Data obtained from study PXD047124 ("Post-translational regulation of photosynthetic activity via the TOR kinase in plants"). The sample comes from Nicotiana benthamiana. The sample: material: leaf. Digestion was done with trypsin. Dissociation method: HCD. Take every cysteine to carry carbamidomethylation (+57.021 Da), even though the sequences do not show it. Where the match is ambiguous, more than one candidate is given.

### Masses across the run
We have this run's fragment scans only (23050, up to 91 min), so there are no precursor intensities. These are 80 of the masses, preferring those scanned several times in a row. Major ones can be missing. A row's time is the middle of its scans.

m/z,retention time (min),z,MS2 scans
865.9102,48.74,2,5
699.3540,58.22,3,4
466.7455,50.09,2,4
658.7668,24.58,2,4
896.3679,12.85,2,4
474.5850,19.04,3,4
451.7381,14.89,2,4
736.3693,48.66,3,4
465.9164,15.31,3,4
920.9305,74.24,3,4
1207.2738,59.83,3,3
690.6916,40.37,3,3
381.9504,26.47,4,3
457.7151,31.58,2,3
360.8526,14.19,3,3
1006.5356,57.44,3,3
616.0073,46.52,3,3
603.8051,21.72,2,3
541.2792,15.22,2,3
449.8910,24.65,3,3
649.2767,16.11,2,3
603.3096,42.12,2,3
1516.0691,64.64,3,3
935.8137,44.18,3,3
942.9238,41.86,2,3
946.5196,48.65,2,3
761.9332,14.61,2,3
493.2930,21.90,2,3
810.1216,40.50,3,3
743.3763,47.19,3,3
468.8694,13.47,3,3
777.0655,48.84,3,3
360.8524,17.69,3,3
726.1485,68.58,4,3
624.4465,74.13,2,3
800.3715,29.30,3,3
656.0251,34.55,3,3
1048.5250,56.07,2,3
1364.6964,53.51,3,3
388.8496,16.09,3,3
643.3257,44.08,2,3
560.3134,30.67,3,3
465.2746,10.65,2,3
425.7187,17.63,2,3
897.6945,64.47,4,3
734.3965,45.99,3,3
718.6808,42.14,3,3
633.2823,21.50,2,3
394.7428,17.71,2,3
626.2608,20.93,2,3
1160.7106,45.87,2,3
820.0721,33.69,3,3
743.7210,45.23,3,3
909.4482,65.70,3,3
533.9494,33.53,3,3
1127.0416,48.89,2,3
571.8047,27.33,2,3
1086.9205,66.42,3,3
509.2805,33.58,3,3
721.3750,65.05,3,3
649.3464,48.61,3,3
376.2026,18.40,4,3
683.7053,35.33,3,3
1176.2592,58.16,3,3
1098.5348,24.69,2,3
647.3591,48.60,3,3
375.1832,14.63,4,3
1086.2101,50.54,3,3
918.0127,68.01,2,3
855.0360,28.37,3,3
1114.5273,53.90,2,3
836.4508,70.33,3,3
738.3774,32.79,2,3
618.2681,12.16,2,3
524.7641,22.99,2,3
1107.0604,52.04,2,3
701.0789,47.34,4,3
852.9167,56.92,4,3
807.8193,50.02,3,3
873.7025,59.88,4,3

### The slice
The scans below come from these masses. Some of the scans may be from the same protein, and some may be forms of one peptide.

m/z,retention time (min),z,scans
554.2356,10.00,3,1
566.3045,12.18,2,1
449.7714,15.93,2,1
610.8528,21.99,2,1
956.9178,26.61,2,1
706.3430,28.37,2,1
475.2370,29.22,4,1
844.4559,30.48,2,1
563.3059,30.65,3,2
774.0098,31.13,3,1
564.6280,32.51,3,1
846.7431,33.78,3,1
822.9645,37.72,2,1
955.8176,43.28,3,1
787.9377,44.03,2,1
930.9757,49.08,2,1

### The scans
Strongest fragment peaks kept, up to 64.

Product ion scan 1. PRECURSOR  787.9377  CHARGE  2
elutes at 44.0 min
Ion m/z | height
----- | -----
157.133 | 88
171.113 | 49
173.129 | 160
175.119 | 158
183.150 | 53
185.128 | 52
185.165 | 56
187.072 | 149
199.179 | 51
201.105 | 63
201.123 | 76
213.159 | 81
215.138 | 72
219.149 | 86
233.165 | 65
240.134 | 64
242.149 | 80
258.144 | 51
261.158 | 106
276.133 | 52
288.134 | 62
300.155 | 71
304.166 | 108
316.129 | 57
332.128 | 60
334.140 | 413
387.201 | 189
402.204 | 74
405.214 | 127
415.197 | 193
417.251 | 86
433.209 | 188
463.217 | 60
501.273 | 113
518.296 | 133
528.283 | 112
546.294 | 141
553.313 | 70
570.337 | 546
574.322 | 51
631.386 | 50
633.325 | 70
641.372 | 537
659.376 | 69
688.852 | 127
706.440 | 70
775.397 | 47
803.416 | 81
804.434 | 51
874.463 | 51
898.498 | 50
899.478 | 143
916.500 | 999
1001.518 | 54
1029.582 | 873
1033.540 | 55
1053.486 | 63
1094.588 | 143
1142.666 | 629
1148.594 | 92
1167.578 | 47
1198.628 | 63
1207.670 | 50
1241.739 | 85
Peak identities:
m/z 916.500: y9
m/z 1029.582: y10
m/z 1142.666: y11
m/z 570.337: y6
m/z 641.372: y7
m/z 334.140: b3
m/z 415.197: b4-H2O
m/z 387.201: FAPA internal
m/z 433.209: b4
m/z 175.119: y1
m/z 187.072: b2
m/z 899.478: y9-NH3
m/z 546.294: b5
m/z 518.296: a5
m/z 405.214: a4
m/z 528.283: b5-H2O
m/z 304.166: GFV internal
m/z 417.251: GFVL internal
m/z 1241.739: y12
m/z 213.159: VL internal
m/z 242.149: LQ internal
m/z 553.313: y6-NH3
m/z 659.376: b6
m/z 240.134: APA internal
m/z 316.129: b3-H2O
m/z 185.165: VL-CO internal
m/z 276.133: QF internal
m/z 631.386: a6
Likeliest peptide: EGFVLLQFAPAAGVR (99%)
Source protein: Single-stranded DNA-binding protein WHY1, chloroplastic-like (LOC104211055, A0A1U7UVY1, Nicotiana sylvestris)

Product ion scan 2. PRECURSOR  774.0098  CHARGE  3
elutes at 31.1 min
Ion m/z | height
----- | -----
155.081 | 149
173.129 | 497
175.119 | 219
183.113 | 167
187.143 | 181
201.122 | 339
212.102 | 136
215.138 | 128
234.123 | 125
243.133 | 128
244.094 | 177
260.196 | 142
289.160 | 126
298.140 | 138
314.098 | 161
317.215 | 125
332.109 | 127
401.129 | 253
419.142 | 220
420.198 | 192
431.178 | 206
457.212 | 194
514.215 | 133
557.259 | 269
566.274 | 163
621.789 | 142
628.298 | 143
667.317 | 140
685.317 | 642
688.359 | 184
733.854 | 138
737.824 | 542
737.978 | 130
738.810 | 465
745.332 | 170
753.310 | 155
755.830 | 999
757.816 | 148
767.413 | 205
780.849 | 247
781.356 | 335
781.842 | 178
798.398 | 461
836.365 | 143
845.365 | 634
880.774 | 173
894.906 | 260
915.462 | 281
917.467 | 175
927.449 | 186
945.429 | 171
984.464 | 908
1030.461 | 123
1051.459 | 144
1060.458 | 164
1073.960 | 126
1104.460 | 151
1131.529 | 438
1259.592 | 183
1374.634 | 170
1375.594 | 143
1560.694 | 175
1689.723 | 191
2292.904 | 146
Peak identities:
m/z 984.464: y10
m/z 685.317: y7
m/z 845.365: y16^2+
m/z 173.129: a2
m/z 798.398: y8
m/z 1131.529: y11
m/z 201.122: b2
m/z 781.356: y15^2+ iso1
m/z 557.259: y5
m/z 894.906: y17^2+
m/z 780.849: y15^2+
m/z 419.142: SDDT internal
m/z 431.178: b4
m/z 420.198: y4
m/z 1689.723: y16
m/z 927.449: y9
m/z 1259.592: y12
m/z 244.094: DQ internal
m/z 1560.694: y15
m/z 945.429: y18^2+
m/z 745.332: y14^2+
m/z 1374.634: y13
m/z 183.113: b2-H2O
m/z 1060.458: y20^2+
m/z 566.274: y11^2+
m/z 314.098: DDT-H2O internal
m/z 1051.459: y20-H2O^2+
m/z 836.365: y16-H2O^2+
m/z 628.298: y6
m/z 621.789: y12-NH3^2+
m/z 298.140: b3-H2O
m/z 514.215: b5-H2O
m/z 243.133: EL internal
m/z 215.138: EL-CO internal
m/z 332.109: DDT internal
m/z 289.160: y3
Likeliest peptide: LSDDTVEADDQFGELGAHMRGG (99%)
Source protein: DNA-directed RNA polymerases II, IV and V subunit 3 (LOC107832026, A0A1S4DQA5, Nicotiana tabacum)

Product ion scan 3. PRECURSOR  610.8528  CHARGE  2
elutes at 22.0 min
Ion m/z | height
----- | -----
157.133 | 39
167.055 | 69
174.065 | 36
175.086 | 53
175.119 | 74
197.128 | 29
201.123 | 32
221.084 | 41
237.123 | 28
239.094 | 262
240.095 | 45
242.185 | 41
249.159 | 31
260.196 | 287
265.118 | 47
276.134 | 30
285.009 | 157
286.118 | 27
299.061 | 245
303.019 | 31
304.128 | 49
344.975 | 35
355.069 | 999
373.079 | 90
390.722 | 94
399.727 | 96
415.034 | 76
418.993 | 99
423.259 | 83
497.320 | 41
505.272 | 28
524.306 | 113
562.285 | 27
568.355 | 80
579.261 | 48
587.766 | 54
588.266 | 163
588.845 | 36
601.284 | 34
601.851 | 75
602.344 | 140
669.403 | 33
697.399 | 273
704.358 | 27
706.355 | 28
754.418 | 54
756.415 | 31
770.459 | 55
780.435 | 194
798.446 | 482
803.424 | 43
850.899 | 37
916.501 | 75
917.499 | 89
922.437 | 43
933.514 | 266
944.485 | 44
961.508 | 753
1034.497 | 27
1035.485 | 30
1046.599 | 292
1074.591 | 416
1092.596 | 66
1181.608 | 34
Peak identities:
m/z 961.508: b8
m/z 798.446: b7
m/z 1074.591: b9
m/z 1046.599: a9
m/z 260.196: y2
m/z 697.399: b6
m/z 933.514: a8
m/z 780.435: b7-H2O
m/z 602.344: precursor-NH3^2+
m/z 524.306: y4
m/z 399.727: b7^2+
m/z 390.722: b7-H2O^2+
m/z 423.259: y3
m/z 568.355: b5
m/z 601.851: precursor-H2O^2+
m/z 265.118: TY internal
m/z 944.485: b8-NH3
m/z 242.185: y2-H2O
m/z 497.320: b4
m/z 669.403: a6
m/z 237.123: TY-CO internal
Likeliest peptide: RVQLAETYLK (99%)
Source protein: Ribulose bisphosphate carboxylase/oxygenase activase 2, chloroplastic (RCA, Q40565, Nicotiana tabacum)

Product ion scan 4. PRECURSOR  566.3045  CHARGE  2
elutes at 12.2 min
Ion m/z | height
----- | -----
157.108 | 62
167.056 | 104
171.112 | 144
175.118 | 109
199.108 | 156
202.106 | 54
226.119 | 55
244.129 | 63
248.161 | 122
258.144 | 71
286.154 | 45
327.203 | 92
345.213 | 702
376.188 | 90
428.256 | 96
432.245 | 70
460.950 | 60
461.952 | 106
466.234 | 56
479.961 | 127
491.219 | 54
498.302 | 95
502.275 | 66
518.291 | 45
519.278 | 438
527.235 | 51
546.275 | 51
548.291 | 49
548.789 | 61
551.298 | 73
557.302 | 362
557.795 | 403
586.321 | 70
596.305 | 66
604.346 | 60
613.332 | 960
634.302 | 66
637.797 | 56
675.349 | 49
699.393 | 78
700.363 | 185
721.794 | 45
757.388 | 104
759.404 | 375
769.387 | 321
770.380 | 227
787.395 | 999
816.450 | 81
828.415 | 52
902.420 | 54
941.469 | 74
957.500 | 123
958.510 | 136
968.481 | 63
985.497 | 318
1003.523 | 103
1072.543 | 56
Peak identities:
m/z 787.395: b7
m/z 613.332: b5
m/z 345.213: y3
m/z 519.278: y5
m/z 557.795: precursor-NH3^2+
m/z 759.404: a7
m/z 557.302: precursor-H2O^2+
m/z 769.387: b7-H2O
m/z 985.497: b9
m/z 700.363: b6
m/z 199.108: PT internal
m/z 171.112: PT-CO internal
m/z 958.510: a9 iso1
m/z 957.500: a9
m/z 248.161: y2
m/z 498.302: b4
m/z 327.203: y3-H2O
m/z 432.245: y4
m/z 634.302: y6
m/z 596.305: b5-NH3
m/z 286.154: b2
Likeliest peptide: RELVDSSPTK (99%)
Source protein: DNA-directed RNA polymerases II, IV and V subunit 3 (LOC107832026, A0A1S4DQA5, Nicotiana tabacum)

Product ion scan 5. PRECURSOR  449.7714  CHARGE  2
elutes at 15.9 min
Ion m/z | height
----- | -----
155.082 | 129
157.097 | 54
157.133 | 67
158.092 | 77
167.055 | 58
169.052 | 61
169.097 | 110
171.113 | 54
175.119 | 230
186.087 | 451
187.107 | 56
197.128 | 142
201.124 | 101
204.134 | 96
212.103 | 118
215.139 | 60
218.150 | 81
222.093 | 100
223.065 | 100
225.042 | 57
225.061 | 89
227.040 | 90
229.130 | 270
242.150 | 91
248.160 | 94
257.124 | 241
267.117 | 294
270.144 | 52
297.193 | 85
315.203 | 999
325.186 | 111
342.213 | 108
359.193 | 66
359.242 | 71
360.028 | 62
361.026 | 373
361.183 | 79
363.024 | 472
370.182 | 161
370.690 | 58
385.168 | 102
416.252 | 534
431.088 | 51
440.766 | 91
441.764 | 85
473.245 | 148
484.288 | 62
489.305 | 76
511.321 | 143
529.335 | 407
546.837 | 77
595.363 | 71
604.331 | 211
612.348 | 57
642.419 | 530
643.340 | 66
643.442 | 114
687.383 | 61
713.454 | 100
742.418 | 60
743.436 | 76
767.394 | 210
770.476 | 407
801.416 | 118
Peak identities:
m/z 315.203: y3
m/z 416.252: y4
m/z 642.419: y6
m/z 186.087: b3
m/z 529.335: y5
m/z 770.476: y8
m/z 229.130: a4
m/z 257.124: b4
m/z 511.321: y5-H2O
m/z 197.128: IT-H2O internal
m/z 169.097: PA internal
m/z 201.124: y2-NH3
m/z 713.454: y7
m/z 242.150: GAL internal
m/z 440.766: precursor-H2O^2+
m/z 297.193: y3-H2O
m/z 218.150: y2
m/z 158.092: a3
m/z 215.139: IT internal
m/z 270.144: TPA internal
Likeliest peptide: GAGALITPAK (99%)
Source protein: Nucleolar protein 5-2 (LOC107813446, A0A1S4BZK0, Nicotiana tabacum)

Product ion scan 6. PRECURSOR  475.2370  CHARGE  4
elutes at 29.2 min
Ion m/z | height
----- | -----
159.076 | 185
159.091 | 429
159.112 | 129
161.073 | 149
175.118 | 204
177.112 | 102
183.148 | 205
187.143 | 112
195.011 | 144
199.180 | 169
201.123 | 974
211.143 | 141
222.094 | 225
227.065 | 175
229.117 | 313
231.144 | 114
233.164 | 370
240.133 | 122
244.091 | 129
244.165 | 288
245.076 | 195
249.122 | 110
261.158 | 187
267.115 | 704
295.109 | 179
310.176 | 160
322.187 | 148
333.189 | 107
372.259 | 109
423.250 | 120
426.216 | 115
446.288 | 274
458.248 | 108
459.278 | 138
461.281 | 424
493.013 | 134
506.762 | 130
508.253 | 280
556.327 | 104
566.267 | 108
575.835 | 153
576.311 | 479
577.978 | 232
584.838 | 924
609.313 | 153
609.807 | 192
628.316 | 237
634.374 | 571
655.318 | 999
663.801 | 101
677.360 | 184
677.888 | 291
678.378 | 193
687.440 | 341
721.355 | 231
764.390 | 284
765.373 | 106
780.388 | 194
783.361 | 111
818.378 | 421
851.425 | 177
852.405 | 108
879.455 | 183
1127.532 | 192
Peak identities:
m/z 201.123: a2
m/z 576.311: y5
m/z 159.091: imm. W
m/z 461.281: y4
m/z 229.117: b2
m/z 764.390: y7
m/z 628.316: y11^2+
m/z 721.355: y12^2+
m/z 1127.532: y10
m/z 677.360: y6
m/z 851.425: y8
m/z 426.216: y8^2+
m/z 231.144: y4^2+
Likeliest peptide: VEDLWKEFSSTDSARK (99%)
Source protein: Nucleolar protein 5-2 (LOC107813446, A0A1S4BZK0, Nicotiana tabacum)

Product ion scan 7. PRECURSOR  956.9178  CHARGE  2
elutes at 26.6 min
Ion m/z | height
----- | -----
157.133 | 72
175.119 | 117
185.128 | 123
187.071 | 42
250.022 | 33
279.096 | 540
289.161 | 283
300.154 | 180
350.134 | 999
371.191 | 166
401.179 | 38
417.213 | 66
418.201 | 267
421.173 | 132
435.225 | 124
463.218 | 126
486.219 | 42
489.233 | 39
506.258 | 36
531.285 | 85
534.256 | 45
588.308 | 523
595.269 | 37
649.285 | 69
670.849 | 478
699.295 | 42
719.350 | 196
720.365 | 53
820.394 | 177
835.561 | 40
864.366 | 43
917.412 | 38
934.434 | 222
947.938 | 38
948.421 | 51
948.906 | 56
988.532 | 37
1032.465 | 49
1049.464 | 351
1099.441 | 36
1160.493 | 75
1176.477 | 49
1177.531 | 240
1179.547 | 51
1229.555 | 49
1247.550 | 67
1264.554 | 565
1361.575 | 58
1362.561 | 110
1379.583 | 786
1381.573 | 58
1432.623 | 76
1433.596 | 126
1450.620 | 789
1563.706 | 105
Peak identities:
m/z 350.134: b3
m/z 1450.620: y13
m/z 1379.583: y12
m/z 1264.554: y11
m/z 279.096: b2
m/z 588.308: y5
m/z 1049.464: y9
m/z 289.161: y2
m/z 418.201: y3
m/z 1177.531: y10
m/z 934.434: y8
m/z 719.350: y6
m/z 300.154: DAL internal
m/z 820.394: y7
m/z 371.191: DALA internal
m/z 1433.596: y13-NH3
m/z 463.218: b4
m/z 435.225: a4
m/z 185.128: AL internal
m/z 175.119: y1
m/z 1362.561: y12-NH3
m/z 1563.706: y14
m/z 531.285: y4
m/z 1432.623: y13-H2O
m/z 1160.493: y10-NH3
m/z 157.133: AL-CO internal
m/z 649.285: b6
m/z 1361.575: y12-H2O
m/z 1176.477: b11-H2O
m/z 534.256: b5
m/z 864.366: b8
m/z 187.071: DA internal
m/z 401.179: y3-NH3
m/z 917.412: y8-NH3
m/z 506.258: a5
Likeliest peptide: YDALADSQDNTMGLENR (99%)
Source protein: Nucleolar protein 5-2 (LOC107813446, A0A1S4BZK0, Nicotiana tabacum)

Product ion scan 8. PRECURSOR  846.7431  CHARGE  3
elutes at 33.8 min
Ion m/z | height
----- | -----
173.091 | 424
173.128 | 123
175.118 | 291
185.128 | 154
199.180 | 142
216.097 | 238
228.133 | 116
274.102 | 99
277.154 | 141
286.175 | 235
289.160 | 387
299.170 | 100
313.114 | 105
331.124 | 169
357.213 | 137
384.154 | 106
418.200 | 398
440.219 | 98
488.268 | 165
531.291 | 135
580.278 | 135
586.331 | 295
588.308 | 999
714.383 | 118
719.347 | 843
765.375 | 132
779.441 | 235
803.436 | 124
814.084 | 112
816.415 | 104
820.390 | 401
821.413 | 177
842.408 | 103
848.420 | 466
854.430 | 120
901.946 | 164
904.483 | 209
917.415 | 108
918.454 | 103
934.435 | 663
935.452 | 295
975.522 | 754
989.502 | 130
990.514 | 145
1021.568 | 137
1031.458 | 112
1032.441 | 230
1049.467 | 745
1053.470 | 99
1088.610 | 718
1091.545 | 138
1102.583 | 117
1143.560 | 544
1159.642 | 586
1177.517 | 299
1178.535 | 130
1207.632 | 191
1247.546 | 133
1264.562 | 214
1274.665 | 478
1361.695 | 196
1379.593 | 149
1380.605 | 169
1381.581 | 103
Against scan 7, the neutral mass is about 625.39 Da heavier. The peaks in common include scan 7's y5, y6, y7, y8, y9, y10, y11 and y12. Moved by the same mass: that scan's b2 to 904.483 (b8 here), b3 to 975.522 (b9 here), b4 to 1088.610 (b10 here), b5 to 1159.642 (b11 here), b6 to 1274.665 (b12 here).
Peak identities:
m/z 588.308: y5
m/z 719.347: y6
m/z 975.522: b9
m/z 1049.467: y9
m/z 1088.610: b10
m/z 934.435: y8
m/z 1159.642: b11
m/z 1274.665: b12
m/z 173.091: b2
m/z 820.390: y7
m/z 418.200: y3
m/z 289.160: y2
m/z 1177.517: y10
m/z 175.118: y1
m/z 216.097: SQ internal
m/z 286.175: b3
m/z 1032.441: y9-NH3
m/z 1264.562: y11
m/z 904.483: b8
m/z 1361.695: b13
m/z 331.124: DSQ internal
m/z 1380.605: y12 iso1
m/z 488.268: b9^2+
m/z 185.128: AL internal
m/z 1379.593: y12
m/z 357.213: b4
m/z 531.291: y4
m/z 1247.546: y11-NH3
m/z 1031.458: y9-H2O
m/z 917.415: y8-NH3
m/z 313.114: DSQ-H2O internal
m/z 274.102: ADS internal
Likeliest peptide: TALAIRYDALADSQDNTMGLENR (99%)
Source protein: Nucleolar protein 5-2 (LOC107813446, A0A1S4BZK0, Nicotiana tabacum)

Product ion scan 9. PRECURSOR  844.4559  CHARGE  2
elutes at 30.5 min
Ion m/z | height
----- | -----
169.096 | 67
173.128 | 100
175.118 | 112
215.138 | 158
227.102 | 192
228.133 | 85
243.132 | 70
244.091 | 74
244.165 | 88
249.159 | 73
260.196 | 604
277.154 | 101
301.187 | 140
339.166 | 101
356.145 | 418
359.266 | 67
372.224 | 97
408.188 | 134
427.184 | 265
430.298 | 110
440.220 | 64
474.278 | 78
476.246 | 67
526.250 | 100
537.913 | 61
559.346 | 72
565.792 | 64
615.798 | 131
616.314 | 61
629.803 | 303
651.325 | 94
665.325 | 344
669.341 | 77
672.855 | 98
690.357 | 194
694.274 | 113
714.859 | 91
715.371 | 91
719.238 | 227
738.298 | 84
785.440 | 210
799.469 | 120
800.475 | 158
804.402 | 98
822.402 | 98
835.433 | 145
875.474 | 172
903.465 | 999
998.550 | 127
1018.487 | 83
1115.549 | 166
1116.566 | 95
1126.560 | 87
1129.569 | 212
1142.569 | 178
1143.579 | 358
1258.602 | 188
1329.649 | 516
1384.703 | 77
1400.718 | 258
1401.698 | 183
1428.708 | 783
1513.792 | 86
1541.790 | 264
Peak identities:
m/z 903.465: b8
m/z 1428.708: b13
m/z 260.196: y2
m/z 1329.649: b12
m/z 356.145: PEE internal
m/z 665.325: b12^2+
m/z 629.803: b11^2+
m/z 427.184: PEEA internal
m/z 1541.790: b14
m/z 1400.718: a13
m/z 1129.569: b10
m/z 785.440: y7
m/z 690.357: b6
m/z 227.102: PE internal
m/z 1258.602: b11
m/z 875.474: a8
m/z 998.550: y9
m/z 430.298: y4
m/z 526.250: PEEAV internal
m/z 804.402: b7
m/z 714.859: b13^2+
m/z 1513.792: a14
m/z 474.278: b4
m/z 559.346: y5
m/z 359.266: y3
Likeliest peptide: GIFRTDNVPEEAVIK (99%)
Source protein: Ribulose bisphosphate carboxylase/oxygenase activase 2, chloroplastic (RCA, Q40565, Nicotiana tabacum)

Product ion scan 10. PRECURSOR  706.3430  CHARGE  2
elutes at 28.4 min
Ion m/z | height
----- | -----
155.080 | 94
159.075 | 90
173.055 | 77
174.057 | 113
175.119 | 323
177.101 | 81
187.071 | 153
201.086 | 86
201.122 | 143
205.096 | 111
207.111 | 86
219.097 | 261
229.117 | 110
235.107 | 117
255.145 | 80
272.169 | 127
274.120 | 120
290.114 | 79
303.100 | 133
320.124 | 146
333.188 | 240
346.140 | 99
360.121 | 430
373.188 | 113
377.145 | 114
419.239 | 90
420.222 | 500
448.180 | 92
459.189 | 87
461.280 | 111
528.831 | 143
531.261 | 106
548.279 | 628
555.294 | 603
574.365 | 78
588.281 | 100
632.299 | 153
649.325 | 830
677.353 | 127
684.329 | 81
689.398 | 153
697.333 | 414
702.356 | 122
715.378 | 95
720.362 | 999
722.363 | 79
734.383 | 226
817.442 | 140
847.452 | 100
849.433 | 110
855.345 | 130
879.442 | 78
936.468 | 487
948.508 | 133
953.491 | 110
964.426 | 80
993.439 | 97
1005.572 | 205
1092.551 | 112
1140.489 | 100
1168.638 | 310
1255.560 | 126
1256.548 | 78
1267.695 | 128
Peak identities:
m/z 555.294: y9^2+
m/z 936.468: y7-NH3
m/z 360.121: b3
m/z 697.333: precursor-H2O^2+
m/z 175.119: y1
m/z 303.100: b2
m/z 272.169: y2
m/z 174.057: b1
m/z 1092.551: y9-NH3
m/z 849.433: y6-NH3
m/z 953.491: y7
m/z 993.439: b8
m/z 419.239: y3
m/z 459.189: b4
m/z 255.145: y2-NH3
Likeliest peptide: (ac)-MEGVSYQRFPR (99%)
Source protein: DNA-directed RNA polymerases II, IV and V subunit 3 (LOC107832026, A0A1S4DQA5, Nicotiana tabacum)

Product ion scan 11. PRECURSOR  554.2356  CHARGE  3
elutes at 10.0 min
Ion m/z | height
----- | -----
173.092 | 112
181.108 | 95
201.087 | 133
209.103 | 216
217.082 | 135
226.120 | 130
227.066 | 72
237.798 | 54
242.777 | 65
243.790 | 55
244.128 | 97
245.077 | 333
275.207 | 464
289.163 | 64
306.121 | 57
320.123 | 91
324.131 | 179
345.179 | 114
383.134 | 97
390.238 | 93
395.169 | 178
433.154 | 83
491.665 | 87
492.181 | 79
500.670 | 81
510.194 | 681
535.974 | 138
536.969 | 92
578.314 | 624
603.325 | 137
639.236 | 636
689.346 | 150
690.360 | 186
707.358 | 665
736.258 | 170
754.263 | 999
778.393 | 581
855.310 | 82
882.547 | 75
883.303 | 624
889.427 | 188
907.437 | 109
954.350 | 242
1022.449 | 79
Peak identities:
m/z 754.263: b7
m/z 510.194: b5
m/z 707.358: y6
m/z 639.236: b6
m/z 883.303: b8
m/z 578.314: y5
m/z 778.393: y7
m/z 275.207: y2
m/z 245.077: DE internal
m/z 954.350: b9
m/z 209.103: b2
m/z 889.427: y8-H2O
m/z 324.131: b3
m/z 395.169: b4
m/z 736.258: b7-H2O
m/z 689.346: y6-H2O
m/z 217.082: ES internal
m/z 201.087: EA internal
m/z 345.179: y6-H2O^2+
m/z 173.092: EA-CO internal
m/z 907.437: y8
m/z 244.128: DK internal
m/z 181.108: a2
m/z 390.238: y3
m/z 320.123: b6^2+
m/z 433.154: b8-H2O^2+
m/z 855.310: a8
m/z 492.181: b5-H2O
m/z 227.066: DE-H2O internal
m/z 306.121: b3-H2O
Likeliest peptide: HADADEDEAESTDKK (99%)
Source protein: Nucleolar protein 5-2 (LOC107813446, A0A1S4BZK0, Nicotiana tabacum)

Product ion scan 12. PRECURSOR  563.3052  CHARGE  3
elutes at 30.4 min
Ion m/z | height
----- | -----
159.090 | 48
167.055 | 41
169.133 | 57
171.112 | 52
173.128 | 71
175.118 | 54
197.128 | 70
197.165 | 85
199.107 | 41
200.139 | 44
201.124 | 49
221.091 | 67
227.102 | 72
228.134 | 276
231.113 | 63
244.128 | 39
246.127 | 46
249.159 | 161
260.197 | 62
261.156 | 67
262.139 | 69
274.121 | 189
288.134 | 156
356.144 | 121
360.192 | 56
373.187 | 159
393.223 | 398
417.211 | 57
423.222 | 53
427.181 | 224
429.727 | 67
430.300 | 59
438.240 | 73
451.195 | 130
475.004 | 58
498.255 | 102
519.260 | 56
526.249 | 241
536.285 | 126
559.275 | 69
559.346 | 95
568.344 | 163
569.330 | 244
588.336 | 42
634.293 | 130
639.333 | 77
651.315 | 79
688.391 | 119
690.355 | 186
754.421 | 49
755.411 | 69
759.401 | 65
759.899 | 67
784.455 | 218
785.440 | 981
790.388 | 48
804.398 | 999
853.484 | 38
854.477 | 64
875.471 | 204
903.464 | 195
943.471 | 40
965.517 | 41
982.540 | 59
The same neutral mass as scan 9, in a different charge state and at about the same time. The peaks in common include that scan's b6, b7, b8, y2, y4, y5 and y7.
Peak identities:
m/z 804.398: b7
m/z 785.440: y7
m/z 393.223: y7^2+
m/z 526.249: PEEAV internal
m/z 427.181: PEEA internal
m/z 875.471: a8
m/z 903.464: b8
m/z 690.355: b6
m/z 356.144: PEE internal
m/z 688.391: y6
m/z 559.346: y5
m/z 639.333: PEEAVI internal
m/z 759.899: y13^2+ iso1
m/z 759.401: y13^2+
m/z 260.197: y2
m/z 430.300: y4
m/z 171.112: b2
Likeliest peptide: GIFRTDNVPEEAVIK (99%)
Source protein: Ribulose bisphosphate carboxylase/oxygenase activase 2, chloroplastic (RCA, Q40565, Nicotiana tabacum)

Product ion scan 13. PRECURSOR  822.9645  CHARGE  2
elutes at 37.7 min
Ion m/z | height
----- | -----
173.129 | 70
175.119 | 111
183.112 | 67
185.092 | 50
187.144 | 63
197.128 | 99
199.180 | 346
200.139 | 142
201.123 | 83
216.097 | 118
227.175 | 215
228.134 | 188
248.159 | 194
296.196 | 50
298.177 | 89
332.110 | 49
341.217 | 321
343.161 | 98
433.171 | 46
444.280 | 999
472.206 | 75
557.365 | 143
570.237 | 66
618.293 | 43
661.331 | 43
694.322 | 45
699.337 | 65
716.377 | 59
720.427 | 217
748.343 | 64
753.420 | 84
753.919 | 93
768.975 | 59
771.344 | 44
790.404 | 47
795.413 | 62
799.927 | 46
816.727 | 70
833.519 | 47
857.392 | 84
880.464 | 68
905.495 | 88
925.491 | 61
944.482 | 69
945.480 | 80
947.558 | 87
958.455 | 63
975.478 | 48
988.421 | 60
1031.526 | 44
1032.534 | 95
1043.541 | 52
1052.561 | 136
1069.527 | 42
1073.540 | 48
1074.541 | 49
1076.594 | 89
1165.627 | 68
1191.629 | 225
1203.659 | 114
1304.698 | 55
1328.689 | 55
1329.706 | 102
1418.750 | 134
Peak identities:
m/z 444.280: y4
m/z 199.180: a2
m/z 341.217: b3
m/z 1191.629: y10
m/z 720.427: y6
m/z 227.175: b2
m/z 248.159: y2
m/z 228.134: IN internal
m/z 557.365: y5
m/z 200.139: IN-CO internal
m/z 1418.750: y12
m/z 197.128: PV internal
m/z 343.161: NLD internal
m/z 298.177: PVT internal
m/z 1076.594: y9
m/z 947.558: y8
m/z 201.123: VT internal
m/z 472.206: NLDE internal
m/z 173.129: VT-CO internal
m/z 183.112: VT-H2O internal
m/z 925.491: b8
m/z 1304.698: y11
m/z 833.519: y7
Likeliest peptide: LINLDENIYIPVTK (99%)
Source protein: Single-stranded DNA-binding protein WHY1, chloroplastic-like (LOC104211055, A0A1U7UVY1, Nicotiana sylvestris)

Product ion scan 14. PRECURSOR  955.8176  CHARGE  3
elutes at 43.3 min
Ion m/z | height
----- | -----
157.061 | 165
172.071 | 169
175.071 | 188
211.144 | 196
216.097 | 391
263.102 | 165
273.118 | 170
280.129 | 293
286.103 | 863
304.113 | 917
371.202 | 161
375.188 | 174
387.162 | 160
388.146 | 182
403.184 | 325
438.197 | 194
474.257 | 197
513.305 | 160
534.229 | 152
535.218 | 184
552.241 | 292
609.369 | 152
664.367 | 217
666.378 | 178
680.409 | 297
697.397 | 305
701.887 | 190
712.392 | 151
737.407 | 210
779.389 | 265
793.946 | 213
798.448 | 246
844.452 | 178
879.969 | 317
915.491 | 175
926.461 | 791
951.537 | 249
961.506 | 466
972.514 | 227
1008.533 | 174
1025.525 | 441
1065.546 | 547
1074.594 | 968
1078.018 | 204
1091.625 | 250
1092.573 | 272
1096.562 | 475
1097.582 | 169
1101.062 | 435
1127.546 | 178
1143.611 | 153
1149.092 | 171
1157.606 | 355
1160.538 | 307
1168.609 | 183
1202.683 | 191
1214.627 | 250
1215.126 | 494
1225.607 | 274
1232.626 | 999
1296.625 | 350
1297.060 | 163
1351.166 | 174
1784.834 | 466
Relative to scan 3, this peptide measures about 1644.74 Da heavier. The peaks in common include scan 3's b6, b7, b8 and b9.
Peak identities:
m/z 1074.594: b9
m/z 1065.546: b20^2+
m/z 1215.126: b23^2+ iso1
m/z 961.506: b8
m/z 1101.062: b21^2+
m/z 216.097: NT internal
m/z 1157.606: b22^2+
m/z 1296.625: y25-H2O^2+
m/z 879.969: b16^2+
m/z 697.397: b6
m/z 280.129: y2
m/z 552.241: y5
m/z 1214.627: b23^2+
m/z 798.448: b7
m/z 972.514: b18^2+
m/z 793.946: b14^2+
m/z 737.407: b13^2+
m/z 438.197: y4
m/z 1202.683: b10
m/z 701.887: b12^2+
m/z 535.218: y5-NH3
m/z 915.491: b17^2+
m/z 1149.092: b22-NH3^2+
m/z 273.118: NTG internal
m/z 172.071: GN internal
m/z 263.102: y2-NH3
m/z 387.162: NTGN internal
m/z 534.229: y5-H2O
Likeliest peptide: RVQLAETYLKEAALGDANADAINTGNF (99%)
Source protein: Ribulose bisphosphate carboxylase/oxygenase activase 2, chloroplastic (RCA, Q40565, Nicotiana tabacum)

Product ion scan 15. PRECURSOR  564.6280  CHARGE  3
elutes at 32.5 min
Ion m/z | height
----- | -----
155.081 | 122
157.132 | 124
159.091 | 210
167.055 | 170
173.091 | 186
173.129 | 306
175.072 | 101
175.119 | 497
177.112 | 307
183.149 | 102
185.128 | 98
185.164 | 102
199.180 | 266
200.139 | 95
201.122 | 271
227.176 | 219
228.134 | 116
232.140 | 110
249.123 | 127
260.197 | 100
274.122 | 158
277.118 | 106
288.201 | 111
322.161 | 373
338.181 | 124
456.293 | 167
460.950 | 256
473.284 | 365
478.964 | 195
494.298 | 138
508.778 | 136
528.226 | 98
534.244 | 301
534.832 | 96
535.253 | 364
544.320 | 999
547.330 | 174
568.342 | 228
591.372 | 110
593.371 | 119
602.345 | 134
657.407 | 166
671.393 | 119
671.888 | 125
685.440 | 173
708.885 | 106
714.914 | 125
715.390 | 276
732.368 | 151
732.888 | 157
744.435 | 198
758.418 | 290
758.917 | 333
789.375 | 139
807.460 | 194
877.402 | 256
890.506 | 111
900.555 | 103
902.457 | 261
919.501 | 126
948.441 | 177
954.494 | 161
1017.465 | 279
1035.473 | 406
Peak identities:
m/z 544.320: y5
m/z 175.119: y1
m/z 1035.473: b9
m/z 322.161: b5-H2O^2+
m/z 473.284: y4
m/z 1017.465: b9-H2O
m/z 877.402: b7
m/z 744.435: y7
m/z 948.441: b8
m/z 657.407: y6
m/z 249.123: a2
m/z 288.201: y2
m/z 277.118: b2
Likeliest peptide: FELRDTDASIANALR (99%)
Source protein: DNA-directed RNA polymerases II, IV and V subunit 3 (LOC107832026, A0A1S4DQA5, Nicotiana tabacum)

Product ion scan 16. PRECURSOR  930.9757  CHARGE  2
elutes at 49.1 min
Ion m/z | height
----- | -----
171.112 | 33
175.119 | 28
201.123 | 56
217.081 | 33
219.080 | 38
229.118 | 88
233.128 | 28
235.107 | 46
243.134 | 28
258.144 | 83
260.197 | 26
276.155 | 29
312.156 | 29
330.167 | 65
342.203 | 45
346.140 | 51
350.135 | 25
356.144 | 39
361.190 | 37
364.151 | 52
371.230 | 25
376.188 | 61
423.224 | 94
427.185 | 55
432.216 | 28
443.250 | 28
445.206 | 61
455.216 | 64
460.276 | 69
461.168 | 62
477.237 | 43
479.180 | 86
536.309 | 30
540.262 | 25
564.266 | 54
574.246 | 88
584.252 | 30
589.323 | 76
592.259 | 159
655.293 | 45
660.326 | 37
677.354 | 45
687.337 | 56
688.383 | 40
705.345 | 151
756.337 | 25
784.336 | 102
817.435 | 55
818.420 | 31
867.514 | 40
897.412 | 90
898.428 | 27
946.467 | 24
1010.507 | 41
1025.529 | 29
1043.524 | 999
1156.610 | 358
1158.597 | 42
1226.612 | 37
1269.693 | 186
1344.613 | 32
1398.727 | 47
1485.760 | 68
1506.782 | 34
Peak identities:
m/z 1043.524: y9
m/z 1156.610: y10
m/z 1269.693: y11
m/z 592.259: b5
m/z 705.345: b6
m/z 229.118: b2
m/z 574.246: b5-H2O
m/z 479.180: DFSE internal
m/z 589.323: y5
m/z 460.276: y4
m/z 1485.760: y13
m/z 330.167: SEI internal
m/z 455.216: PEEV internal
m/z 376.188: b3
m/z 445.206: b4-H2O
m/z 201.123: a2
m/z 687.337: b6-H2O
m/z 817.435: y7
m/z 564.266: a5
m/z 364.151: FSE internal
m/z 346.140: FSE-H2O internal
m/z 1398.727: y12
m/z 235.107: FS internal
m/z 677.354: a6
m/z 655.293: PEEVEA internal
m/z 477.237: FSEI internal
m/z 688.383: y6
m/z 356.144: PEE internal
m/z 217.081: SE internal
m/z 818.420: b7
m/z 584.252: PEEVE internal
m/z 1025.529: y9-H2O
m/z 312.156: SEI-H2O internal
m/z 243.134: EI internal
m/z 443.250: y4-NH3
m/z 260.197: y2
m/z 350.135: DFS internal
m/z 371.230: y3-H2O
m/z 946.467: y8
Likeliest peptide: LDFSEILPEEVEAELK (99%)
Source protein: Nucleolar protein 5-2 (LOC107813446, A0A1S4BZK0, Nicotiana tabacum)

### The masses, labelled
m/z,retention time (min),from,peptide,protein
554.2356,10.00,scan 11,HADADEDEAESTDKK,Nucleolar protein 5-2 (A0A1S4BZK0)
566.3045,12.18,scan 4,RELVDSSPTK,"DNA-directed RNA polymerases II, IV and V subunit 3 (A0A1S4DQA5)"
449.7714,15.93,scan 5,GAGALITPAK,Nucleolar protein 5-2 (A0A1S4BZK0)
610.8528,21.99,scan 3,RVQLAETYLK,RCA
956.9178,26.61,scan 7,YDALADSQDNTMGLENR,Nucleolar protein 5-2 (A0A1S4BZK0)
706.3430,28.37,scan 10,(ac)-MEGVSYQRFPR,"DNA-directed RNA polymerases II, IV and V subunit 3 (A0A1S4DQA5)"
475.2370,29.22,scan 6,VEDLWKEFSSTDSARK,Nucleolar protein 5-2 (A0A1S4BZK0)
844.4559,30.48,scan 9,GIFRTDNVPEEAVIK,RCA
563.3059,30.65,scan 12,GIFRTDNVPEEAVIK,RCA
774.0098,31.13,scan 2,LSDDTVEADDQFGELGAHMRGG,"DNA-directed RNA polymerases II, IV and V subunit 3 (A0A1S4DQA5)"
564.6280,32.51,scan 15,FELRDTDASIANALR,"DNA-directed RNA polymerases II, IV and V subunit 3 (A0A1S4DQA5)"
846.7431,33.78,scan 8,TALAIRYDALADSQDNTMGLENR,Nucleolar protein 5-2 (A0A1S4BZK0)
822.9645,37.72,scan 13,LINLDENIYIPVTK,"Single-stranded DNA-binding protein WHY1, chloroplastic-like (A0A1U7UVY1)"
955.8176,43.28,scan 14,RVQLAETYLKEAALGDANADAINTGNF,RCA
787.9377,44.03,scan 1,EGFVLLQFAPAAGVR,"Single-stranded DNA-binding protein WHY1, chloroplastic-like (A0A1U7UVY1)"
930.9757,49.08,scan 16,LDFSEILPEEVEAELK,Nucleolar protein 5-2 (A0A1S4BZK0)

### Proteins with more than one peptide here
- Scans 1 and 13: 2 peptides of Single-stranded DNA-binding protein WHY1, chloroplastic-like (LOC104211055, A0A1U7UVY1, Nicotiana sylvestris). These scans cover residues 122-136 and 206-219 of its 269 residues.
- Scans 2, 4, 10 and 15: 4 peptides of DNA-directed RNA polymerases II, IV and V subunit 3 (LOC107832026, A0A1S4DQA5, Nicotiana tabacum). These scans cover residues 1-11, 24-38, 210-219 and 297-318 of its 318 residues.
- Scans 3, 9, 12 and 14: 3 peptides of Ribulose bisphosphate carboxylase/oxygenase activase 2, chloroplastic (RCA, Q40565, Nicotiana tabacum). These scans cover residues 322-336 and 413-439 of its 439 residues.
- Scans 5, 6, 7, 8, 11 and 16: 6 peptides of Nucleolar protein 5-2 (LOC107813446, A0A1S4BZK0, Nicotiana tabacum). These scans cover residues 25-40, 218-233, 364-386, 424-433 and 531-545 of its 558 residues.